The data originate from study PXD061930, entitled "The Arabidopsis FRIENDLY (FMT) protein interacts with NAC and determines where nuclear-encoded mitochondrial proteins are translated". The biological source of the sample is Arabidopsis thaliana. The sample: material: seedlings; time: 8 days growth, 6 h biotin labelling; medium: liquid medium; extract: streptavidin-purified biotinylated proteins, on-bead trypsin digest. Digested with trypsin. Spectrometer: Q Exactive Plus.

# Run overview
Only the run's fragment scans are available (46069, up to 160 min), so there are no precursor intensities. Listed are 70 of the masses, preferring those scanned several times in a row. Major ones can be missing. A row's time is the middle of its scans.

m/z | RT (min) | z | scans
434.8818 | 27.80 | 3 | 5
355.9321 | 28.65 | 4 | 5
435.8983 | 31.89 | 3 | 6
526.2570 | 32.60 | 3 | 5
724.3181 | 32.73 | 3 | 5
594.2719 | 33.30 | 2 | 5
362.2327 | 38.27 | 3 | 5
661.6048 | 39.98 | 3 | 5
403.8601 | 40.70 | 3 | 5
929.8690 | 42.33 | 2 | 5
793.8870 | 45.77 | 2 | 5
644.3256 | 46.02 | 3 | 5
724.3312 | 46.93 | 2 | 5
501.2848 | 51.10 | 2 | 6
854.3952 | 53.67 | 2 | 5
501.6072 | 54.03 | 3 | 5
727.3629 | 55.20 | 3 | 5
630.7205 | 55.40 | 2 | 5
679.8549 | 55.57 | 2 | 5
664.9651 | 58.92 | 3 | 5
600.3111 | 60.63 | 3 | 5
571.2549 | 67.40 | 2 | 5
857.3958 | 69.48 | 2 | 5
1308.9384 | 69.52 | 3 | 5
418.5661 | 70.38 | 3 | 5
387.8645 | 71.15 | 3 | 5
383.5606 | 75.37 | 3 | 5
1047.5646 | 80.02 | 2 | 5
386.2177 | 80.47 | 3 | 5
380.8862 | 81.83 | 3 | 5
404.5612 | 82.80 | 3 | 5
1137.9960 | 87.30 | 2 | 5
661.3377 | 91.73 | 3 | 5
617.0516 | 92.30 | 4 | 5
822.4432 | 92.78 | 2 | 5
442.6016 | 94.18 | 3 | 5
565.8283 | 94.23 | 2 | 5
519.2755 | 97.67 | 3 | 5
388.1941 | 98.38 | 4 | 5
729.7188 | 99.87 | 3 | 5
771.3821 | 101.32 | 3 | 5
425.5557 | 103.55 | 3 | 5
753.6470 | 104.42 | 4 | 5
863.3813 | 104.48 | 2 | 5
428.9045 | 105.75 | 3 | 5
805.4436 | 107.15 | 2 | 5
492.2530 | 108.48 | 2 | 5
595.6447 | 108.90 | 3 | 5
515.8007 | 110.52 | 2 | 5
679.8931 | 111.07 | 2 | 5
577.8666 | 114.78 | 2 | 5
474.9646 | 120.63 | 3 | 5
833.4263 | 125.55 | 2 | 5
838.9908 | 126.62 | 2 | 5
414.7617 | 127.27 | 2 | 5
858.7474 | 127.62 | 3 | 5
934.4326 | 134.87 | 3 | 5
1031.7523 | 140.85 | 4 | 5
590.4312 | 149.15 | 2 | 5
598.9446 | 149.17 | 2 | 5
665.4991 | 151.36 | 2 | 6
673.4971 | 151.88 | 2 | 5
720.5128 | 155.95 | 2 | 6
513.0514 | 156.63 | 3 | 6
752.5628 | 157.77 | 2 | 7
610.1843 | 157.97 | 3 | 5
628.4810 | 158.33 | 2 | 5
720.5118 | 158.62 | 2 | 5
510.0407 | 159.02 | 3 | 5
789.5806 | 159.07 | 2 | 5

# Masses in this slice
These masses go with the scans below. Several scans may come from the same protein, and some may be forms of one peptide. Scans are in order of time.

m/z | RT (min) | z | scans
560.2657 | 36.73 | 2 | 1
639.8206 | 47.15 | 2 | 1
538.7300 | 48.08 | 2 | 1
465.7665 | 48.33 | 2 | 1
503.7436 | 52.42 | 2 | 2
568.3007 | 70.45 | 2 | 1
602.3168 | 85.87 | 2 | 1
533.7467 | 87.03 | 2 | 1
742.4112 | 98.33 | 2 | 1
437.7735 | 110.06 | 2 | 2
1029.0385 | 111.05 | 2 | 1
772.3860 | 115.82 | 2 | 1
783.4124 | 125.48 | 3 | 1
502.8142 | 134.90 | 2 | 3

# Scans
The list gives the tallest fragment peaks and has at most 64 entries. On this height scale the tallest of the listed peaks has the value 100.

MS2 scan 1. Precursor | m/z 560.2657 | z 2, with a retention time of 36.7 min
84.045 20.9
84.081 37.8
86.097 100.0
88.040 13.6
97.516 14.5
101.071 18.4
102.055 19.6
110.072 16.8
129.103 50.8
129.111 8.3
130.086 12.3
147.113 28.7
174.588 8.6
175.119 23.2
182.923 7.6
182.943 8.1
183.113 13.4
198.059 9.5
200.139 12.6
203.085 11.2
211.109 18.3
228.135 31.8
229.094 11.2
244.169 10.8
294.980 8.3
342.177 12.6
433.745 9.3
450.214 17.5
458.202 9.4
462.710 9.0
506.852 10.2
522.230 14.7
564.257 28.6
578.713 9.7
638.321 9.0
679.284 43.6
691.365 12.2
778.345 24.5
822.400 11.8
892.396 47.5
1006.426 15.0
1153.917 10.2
Annotation: imm. L/I = 86.097, y8 = 892.396, y6 = 679.284, b2 = 228.135, y5 = 564.257, y7 = 778.345, y1 = 175.119, b2-NH3 = 211.109, y4 = 450.214, imm. D = 88.040, a2 = 200.139, b3 = 342.177, internal NN = 229.094
Interpretation: LNNVDNSGMR [confident]

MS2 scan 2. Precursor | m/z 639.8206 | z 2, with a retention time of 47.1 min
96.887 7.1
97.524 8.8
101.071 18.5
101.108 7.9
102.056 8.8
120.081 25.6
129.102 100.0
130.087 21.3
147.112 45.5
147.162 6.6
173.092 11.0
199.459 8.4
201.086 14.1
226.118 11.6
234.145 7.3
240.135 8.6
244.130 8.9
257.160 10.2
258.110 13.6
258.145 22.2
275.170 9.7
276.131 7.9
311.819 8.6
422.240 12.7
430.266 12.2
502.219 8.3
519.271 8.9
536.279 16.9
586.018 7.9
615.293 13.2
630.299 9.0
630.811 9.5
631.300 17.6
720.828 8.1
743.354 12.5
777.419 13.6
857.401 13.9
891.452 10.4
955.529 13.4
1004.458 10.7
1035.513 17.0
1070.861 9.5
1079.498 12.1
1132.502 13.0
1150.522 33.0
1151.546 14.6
Annotation: y1-H2O = 129.102, y1 = 147.112, y9 = 1150.522, imm. F = 120.081, y2-NH3 = 258.145, y1-NH3 = 130.087, imm. Q = 101.071, prec-NH3++ = 631.300, y8 = 1035.513, y4 = 536.279, b7 = 857.401, y6 = 777.419, b5 = 615.293, y3 = 422.240, b6 = 743.354, b2-H2O = 226.118, b8 = 1004.458, y2-H2O = 257.160, y2 = 275.170, prec-H2O++ = 630.811, b2 = 244.130, imm. E = 102.056, b4 = 502.219, internal FQ = 276.131, a1 = 101.108
Interpretation: KDEELQNFQK [confident]

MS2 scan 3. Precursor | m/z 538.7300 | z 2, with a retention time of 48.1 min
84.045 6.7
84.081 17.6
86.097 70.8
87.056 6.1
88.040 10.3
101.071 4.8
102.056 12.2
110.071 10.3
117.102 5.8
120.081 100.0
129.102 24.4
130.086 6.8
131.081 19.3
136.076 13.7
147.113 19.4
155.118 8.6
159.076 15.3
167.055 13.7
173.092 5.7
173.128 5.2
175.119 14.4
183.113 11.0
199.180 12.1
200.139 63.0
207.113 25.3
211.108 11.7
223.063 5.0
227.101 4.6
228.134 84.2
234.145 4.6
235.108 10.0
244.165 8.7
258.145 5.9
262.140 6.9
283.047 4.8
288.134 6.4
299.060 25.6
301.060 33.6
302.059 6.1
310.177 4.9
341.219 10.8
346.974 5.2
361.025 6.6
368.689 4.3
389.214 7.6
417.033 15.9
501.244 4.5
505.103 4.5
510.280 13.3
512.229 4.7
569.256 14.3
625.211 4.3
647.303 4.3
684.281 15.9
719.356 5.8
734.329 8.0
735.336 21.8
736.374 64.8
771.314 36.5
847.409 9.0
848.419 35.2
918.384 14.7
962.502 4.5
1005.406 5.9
Annotation: imm. F = 120.081, y7 = 771.314, y1-H2O = 129.102, y1 = 147.113, a2 = 131.081, imm. K-NH3 = 84.081, y6 = 684.281, b2 = 159.076, y8 = 918.384, y5 = 569.256, imm. Y = 136.076, imm. D = 88.040, y2 = 262.140, y1-NH3 = 130.086, b3-H2O = 288.134, y9 = 1005.406, y4 = 512.229
Interpretation: ASFSDGSYDK [confident]

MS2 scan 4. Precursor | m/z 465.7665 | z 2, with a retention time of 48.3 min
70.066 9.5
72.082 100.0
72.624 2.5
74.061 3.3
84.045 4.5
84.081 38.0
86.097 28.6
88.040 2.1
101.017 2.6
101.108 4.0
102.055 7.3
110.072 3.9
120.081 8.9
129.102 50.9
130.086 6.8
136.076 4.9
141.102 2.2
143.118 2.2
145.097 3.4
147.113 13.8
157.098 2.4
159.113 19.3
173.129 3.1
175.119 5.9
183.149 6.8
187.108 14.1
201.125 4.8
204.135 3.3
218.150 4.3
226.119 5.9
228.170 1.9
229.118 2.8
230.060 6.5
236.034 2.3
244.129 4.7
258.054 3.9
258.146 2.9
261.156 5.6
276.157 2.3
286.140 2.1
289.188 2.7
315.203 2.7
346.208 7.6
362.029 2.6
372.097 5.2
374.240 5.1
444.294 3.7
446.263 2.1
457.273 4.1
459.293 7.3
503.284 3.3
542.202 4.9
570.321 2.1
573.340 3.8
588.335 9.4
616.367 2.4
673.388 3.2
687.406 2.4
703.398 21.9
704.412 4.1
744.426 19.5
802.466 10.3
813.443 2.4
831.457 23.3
Annotation: imm. V = 72.082, y1-H2O = 129.102, imm. K-NH3 = 84.081, imm. L/I = 86.097, y9 = 831.457, y8 = 744.426, a2 = 159.113, b2 = 187.108, y1 = 147.113, y6 = 588.335, y4 = 346.208, y5 = 459.293, imm. E = 102.055, y1-NH3 = 130.086, b3-H2O = 226.119, y2-NH3 = 201.125, b3 = 244.129, imm. E-H2O = 84.045, y2 = 218.150, imm. K = 101.108, internal VE = 229.118, y3 = 289.188, internal GV = 157.098, y7 = 687.406, y9-H2O = 813.443, internal GVE = 286.140, y6-H2O = 570.321
Interpretation: VSGVELGAAK [confident]
Further peaks fit a co-eluting peptide: KVSLELGGK (2+, m/z 465.78): y2 = 204.135, b2 = 228.170, y3 = 261.156, b3 = 315.203, y4 = 374.240, y5 = 503.284, y6 = 616.367, y7 = 703.398, y8 = 802.466

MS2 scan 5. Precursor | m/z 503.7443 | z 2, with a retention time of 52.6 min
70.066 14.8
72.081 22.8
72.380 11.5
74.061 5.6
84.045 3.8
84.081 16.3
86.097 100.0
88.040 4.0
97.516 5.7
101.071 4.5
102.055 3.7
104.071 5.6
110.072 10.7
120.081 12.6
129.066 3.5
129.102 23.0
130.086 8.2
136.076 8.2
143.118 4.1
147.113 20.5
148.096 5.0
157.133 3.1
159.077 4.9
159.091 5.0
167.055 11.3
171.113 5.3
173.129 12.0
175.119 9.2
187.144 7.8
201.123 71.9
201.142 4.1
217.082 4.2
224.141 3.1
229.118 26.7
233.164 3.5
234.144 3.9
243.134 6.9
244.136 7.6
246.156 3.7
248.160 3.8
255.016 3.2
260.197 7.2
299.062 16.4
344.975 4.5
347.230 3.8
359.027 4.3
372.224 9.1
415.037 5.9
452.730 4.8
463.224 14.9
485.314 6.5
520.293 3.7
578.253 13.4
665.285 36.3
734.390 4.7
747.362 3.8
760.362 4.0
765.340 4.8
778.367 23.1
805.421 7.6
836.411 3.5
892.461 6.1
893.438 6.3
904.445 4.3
Annotation: imm. L/I = 86.097, a2 = 201.123, y7 = 665.285, b2 = 229.118, y8 = 778.367, y5 = 463.224, y6 = 578.253, y1 = 175.119, a1 = 88.040, y8-H2O = 760.362
Interpretation: DILSDGGSSR [confident]

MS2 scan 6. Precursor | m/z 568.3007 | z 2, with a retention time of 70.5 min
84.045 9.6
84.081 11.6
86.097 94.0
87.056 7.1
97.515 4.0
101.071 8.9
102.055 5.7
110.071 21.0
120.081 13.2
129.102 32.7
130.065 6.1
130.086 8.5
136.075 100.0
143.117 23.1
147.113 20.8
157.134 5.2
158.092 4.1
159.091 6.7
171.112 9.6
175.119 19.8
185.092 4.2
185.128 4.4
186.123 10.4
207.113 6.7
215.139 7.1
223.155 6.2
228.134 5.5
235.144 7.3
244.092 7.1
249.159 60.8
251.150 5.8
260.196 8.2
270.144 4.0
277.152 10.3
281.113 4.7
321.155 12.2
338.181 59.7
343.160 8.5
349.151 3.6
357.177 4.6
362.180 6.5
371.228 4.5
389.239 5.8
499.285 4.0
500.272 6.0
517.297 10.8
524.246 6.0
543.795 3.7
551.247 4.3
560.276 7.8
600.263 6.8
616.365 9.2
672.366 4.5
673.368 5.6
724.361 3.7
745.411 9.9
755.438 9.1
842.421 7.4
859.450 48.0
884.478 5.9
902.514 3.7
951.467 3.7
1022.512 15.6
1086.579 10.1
Annotation: imm. Y = 136.075, imm. L/I = 86.097, a2 = 249.159, y7 = 859.450, y1-H2O = 129.102, y1 = 147.113, y8 = 1022.512, imm. K-NH3 = 84.081, y4 = 517.297, b2 = 277.152, y6 = 745.411, imm. E-H2O = 84.045, y5 = 616.365, imm. Q = 101.071, internal NEV = 343.160, y1-NH3 = 130.086, y2 = 260.196, y7-NH3 = 842.421, internal NE = 244.092, imm. N = 87.056, y4-NH3 = 500.272, y3 = 389.239, imm. E = 102.055, internal VQ = 228.134, internal EVQ = 357.177, y3-H2O = 371.228, y4-H2O = 499.285
Interpretation: LYNEVQELK [fairly confident]

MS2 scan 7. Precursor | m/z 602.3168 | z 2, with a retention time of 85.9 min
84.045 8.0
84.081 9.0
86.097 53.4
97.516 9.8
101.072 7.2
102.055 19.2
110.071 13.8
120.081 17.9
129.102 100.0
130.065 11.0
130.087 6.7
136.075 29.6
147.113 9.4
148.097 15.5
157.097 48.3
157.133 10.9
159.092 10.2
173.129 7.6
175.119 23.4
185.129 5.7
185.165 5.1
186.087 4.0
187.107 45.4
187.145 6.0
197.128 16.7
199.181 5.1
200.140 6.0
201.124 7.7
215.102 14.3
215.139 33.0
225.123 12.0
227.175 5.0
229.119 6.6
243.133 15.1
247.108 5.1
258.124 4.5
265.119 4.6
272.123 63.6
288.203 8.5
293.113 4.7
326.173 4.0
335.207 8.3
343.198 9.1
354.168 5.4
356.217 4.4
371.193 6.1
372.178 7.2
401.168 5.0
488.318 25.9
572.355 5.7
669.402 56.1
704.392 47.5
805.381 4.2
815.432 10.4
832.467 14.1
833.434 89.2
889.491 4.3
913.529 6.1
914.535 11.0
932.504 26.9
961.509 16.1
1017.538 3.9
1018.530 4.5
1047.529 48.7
Annotation: a2 = 129.102, y7 = 833.434, b3 = 272.123, imm. L/I = 86.097, y9 = 1047.529, b2 = 157.097, y6 = 704.392, internal VD-CO = 187.107, y8 = 932.504, y4 = 488.318, y1 = 175.119, imm. E = 102.055, internal VD = 215.102, a4 = 343.198, y2 = 288.203, imm. E-H2O = 84.045, internal SI = 201.124, internal SI-CO = 173.129, internal VE = 229.119, b4 = 371.193, internal IL-CO = 199.181, internal IL = 227.175
Interpretation: GVDVETDSILR [confident]
Further peaks fit a co-eluting peptide: EIEYPGQVLR (2+, m/z 602.32): b2 = 243.133, b3 = 372.178, y6 = 669.402, y7 = 832.467, y8 = 961.509

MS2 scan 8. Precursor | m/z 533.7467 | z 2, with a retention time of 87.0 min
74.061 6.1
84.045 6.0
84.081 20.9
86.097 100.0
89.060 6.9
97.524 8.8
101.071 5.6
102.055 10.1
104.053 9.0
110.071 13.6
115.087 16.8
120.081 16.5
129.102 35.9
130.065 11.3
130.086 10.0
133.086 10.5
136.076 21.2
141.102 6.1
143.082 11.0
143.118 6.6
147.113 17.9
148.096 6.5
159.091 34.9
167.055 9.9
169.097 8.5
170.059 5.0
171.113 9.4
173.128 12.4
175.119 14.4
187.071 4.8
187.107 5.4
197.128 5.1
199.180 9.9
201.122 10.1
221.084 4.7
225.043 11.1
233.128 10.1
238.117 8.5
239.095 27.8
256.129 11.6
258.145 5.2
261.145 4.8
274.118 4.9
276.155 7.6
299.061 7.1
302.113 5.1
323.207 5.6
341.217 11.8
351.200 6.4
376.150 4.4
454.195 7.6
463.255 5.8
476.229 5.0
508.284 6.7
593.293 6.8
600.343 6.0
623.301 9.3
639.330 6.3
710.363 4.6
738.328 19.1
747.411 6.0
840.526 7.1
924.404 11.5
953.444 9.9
Annotation: y1-H2O = 129.102, imm. W = 159.091, imm. K-NH3 = 84.081, y6 = 738.328, y1 = 147.113, a2 = 115.087, imm. F = 120.081, y7 = 924.404, b2 = 143.082, imm. E = 102.055, y1-NH3 = 130.086, y5 = 623.301, y7-NH3++ = 454.195, y2 = 276.155, imm. E-H2O = 84.045, y2-H2O = 258.145, y4 = 476.229
Interpretation: AAWDFAEEK [confident]

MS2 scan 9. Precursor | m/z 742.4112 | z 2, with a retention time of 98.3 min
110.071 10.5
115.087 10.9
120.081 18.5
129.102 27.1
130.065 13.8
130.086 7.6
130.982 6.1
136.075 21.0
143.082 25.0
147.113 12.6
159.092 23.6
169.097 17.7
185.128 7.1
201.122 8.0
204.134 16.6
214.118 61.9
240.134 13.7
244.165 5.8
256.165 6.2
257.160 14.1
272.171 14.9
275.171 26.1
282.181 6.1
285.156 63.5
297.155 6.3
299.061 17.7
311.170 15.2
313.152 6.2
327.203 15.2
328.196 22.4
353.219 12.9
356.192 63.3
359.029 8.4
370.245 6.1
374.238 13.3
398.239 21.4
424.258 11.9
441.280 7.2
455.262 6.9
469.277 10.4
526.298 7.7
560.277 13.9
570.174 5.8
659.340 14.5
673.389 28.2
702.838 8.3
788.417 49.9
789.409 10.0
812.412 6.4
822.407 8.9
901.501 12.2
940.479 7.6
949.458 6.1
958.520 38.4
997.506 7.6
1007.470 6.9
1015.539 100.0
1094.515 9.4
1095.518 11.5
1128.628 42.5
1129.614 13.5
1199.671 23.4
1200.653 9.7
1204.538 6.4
Annotation: y11 = 1015.539, b4 = 285.156, b5 = 356.192, b3 = 214.118, y8 = 788.417, y12 = 1128.628, y10 = 958.520, y7 = 673.389, y1-H2O = 129.102, y3 = 275.171, b2 = 143.082, y13 = 1199.671, a5 = 328.196, y2 = 204.134, internal AAAL = 327.203, y3-H2O = 257.160, y4 = 374.238, y1 = 147.113, y9 = 901.501, a2 = 115.087, b6 = 469.277, b7 = 526.298, y1-NH3 = 130.086, a6 = 441.280, internal AL = 185.128, internal AAL = 256.165
Interpretation: AAAAALGGLN(deam)GLEVAGK [confident]

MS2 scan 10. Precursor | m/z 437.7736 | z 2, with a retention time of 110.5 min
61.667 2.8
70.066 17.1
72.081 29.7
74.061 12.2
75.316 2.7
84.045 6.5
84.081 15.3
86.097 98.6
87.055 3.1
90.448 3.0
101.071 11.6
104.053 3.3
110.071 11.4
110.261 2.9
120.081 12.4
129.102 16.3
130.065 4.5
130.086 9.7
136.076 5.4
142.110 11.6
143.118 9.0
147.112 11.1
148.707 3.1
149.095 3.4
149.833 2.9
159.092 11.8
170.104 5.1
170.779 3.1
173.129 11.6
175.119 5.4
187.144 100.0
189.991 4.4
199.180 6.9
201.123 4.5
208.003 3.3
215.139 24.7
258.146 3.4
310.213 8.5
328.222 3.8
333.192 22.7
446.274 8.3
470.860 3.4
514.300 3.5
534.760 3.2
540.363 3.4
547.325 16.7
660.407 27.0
Annotation: a2 = 187.144, imm. L/I = 86.097, y5 = 660.407, b2 = 215.139, y2 = 333.192, y4 = 547.325, y1-H2O = 129.102, imm. K-NH3 = 84.081, a1 = 74.061, imm. W = 159.092, y1 = 147.112, y1-NH3 = 130.086, b3-H2O = 310.213, y3 = 446.274, b3 = 328.222, internal LTLW = 514.300
Interpretation: TLLTLWK [confident]

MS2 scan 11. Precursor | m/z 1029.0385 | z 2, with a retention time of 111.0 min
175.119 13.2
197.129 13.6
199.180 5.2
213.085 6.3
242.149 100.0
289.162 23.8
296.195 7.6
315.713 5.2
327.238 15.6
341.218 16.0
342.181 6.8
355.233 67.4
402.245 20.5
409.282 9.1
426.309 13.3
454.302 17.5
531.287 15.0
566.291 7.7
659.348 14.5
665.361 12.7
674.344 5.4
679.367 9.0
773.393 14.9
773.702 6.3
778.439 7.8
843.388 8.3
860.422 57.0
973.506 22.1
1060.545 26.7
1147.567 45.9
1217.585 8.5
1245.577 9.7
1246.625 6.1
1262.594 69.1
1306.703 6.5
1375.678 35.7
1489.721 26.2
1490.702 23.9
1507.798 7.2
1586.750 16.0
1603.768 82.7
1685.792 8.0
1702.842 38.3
Annotation: b3 = 242.149, y14 = 1603.768, y11 = 1262.594, b4 = 355.233, y7 = 860.422, y10 = 1147.567, y15 = 1702.842, y12 = 1375.678, y9 = 1060.545, y13 = 1489.721, y2 = 289.162, y8 = 973.506, y3 = 402.245, b5 = 454.302, y14-NH3 = 1586.750, a4 = 327.238, y4 = 531.287, y6 = 773.393, y5 = 659.348, a5 = 426.309, y1 = 175.119, b7-NH3 = 665.361, y11-NH3 = 1245.577, y7-NH3 = 843.388, y15-NH3 = 1685.792, b8-NH3 = 778.439
Interpretation: GALLVNNLDSSISNQELNR [confident]

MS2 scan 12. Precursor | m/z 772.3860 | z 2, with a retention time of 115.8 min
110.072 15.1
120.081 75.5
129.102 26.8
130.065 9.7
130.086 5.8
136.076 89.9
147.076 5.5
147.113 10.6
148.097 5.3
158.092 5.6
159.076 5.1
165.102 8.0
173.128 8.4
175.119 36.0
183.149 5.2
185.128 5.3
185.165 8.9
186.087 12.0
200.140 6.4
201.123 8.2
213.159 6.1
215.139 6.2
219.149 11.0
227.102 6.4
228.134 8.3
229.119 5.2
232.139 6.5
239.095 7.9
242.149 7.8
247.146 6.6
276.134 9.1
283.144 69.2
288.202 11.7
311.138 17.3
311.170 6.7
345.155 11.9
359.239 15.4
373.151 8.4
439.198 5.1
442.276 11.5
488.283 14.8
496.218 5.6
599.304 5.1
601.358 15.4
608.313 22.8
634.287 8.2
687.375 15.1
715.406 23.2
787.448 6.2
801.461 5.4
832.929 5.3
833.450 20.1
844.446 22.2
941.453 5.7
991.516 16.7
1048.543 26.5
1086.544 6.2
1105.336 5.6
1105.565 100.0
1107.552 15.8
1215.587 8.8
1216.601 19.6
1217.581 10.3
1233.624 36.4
Annotation: y10 = 1105.565, imm. Y = 136.076, imm. F = 120.081, a2 = 283.144, y11 = 1233.624, y1 = 175.119, y9 = 1048.543, y6 = 715.406, y11-H2O++ = 608.313, y7 = 844.446, y11-NH3 = 1216.601, b2 = 311.138, y8 = 991.516, y3 = 359.239, y5 = 601.358, y4 = 488.283, internal QG = 186.087, y2 = 288.202, internal FQ = 276.134, internal NL = 228.134, internal NL-CO = 200.140, y1-NH3 = 158.092, b4 = 496.218, internal AI = 185.128, b3 = 439.198
Interpretation: YFQGGFENLEAIR [fairly confident]

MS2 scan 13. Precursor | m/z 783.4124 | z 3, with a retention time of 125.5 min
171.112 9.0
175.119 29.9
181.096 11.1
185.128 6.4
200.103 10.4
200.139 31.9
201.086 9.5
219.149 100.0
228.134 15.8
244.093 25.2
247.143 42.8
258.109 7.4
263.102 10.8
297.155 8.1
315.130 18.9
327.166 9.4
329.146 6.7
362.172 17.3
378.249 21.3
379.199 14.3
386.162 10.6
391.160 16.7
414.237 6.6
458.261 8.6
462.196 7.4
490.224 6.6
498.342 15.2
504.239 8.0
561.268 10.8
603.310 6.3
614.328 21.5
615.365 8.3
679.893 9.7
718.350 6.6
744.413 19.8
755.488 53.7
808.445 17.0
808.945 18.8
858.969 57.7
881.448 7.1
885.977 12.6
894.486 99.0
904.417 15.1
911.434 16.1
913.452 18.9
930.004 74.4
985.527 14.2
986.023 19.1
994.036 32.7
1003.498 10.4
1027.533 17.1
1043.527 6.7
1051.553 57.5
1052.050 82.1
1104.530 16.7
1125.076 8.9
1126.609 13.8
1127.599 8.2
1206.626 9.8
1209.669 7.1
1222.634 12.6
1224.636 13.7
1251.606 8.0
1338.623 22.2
Annotation: a2 = 219.149, y15++ = 894.486, y18++ M+1 = 1052.050, y16++ = 930.004, y14++ = 858.969, y18++ = 1051.553, y6 = 755.488, b2 = 247.143, y17++ = 994.036, y1 = 175.119, internal DQ = 244.093, y6++ = 378.249, y12++ = 744.413, y17-NH3++ M+1 = 986.023, internal DQA = 315.130, y13++ M+1 = 808.945, b3 = 362.172, y13++ = 808.445, internal FDQ = 391.160, y4 = 498.342, y17-NH3++ = 985.527, y15-NH3++ = 885.977, b5 = 561.268, internal FD = 263.102, internal QA = 200.103, y11++ = 679.893, y19++ = 1125.076, y10++ = 615.365, internal QE = 258.109, internal FDQA = 462.196, b4 = 490.224
Interpretation: VFDQAATQEEVFLDTRPLIR [confident]

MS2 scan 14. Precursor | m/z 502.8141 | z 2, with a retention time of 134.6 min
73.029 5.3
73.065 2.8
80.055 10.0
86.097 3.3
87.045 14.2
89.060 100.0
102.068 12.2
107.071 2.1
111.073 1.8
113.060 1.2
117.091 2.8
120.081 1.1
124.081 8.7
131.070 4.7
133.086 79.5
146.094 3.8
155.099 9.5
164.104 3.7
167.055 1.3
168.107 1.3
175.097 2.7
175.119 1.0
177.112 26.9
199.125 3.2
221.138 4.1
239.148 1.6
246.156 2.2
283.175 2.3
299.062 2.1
Annotation: no ion series assigned
Interpretation: unknown

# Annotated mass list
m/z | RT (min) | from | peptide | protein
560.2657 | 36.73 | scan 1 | LNNVDNSGMR | At5g51830
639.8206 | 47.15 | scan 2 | KDEELQNFQK | KIN14J
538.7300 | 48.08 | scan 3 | ASFSDGSYDK | KIN14J
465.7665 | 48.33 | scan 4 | VSGVELGAAK | KIN14J (or a close relative)
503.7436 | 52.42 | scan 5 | DILSDGGSSR | KIN14J
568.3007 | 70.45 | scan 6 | LYNEVQELK | KIN14J (or a close relative)
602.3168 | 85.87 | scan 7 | GVDVETDSILR | KIN14J
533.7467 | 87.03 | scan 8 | AAWDFAEEK | DFRA
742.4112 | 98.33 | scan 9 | AAAAALGGLN(deam)GLEVAGK | ML1
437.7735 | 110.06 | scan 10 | TLLTLWK | DFRA
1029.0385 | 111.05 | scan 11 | GALLVNNLDSSISNQELNR | ML1
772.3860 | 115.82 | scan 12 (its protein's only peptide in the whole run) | YFQGGFENLEAIR | IGPS (rests on one peptide)
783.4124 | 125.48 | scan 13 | VFDQAATQEEVFLDTRPLIR | KIN14J
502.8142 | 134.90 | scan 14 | not assigned | -

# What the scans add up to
- Scans 2, 3, 4, 5, 6, 7 and 13: 7 peptides of Kinesin-like protein KIN-14J (KIN14J, B3H6Z8). These scans cover residues 139-148, 462-470, 523-542, 616-625, 689-699, 797-806 and 831-840 of its 1071 residues. 2 of the peptides could also come from a close relative.
- Scans 8 and 10: 2 peptides of Dihydroflavonol 4-reductase (DFRA, P51102). These scans cover residues 56-62 and 173-181 of its 382 residues.
- Scans 9 and 11: 2 peptides of Protein MEI2-like 1 (ML1, Q8W4I9). These scans cover residues 302-320 and 350-366 of its 915 residues.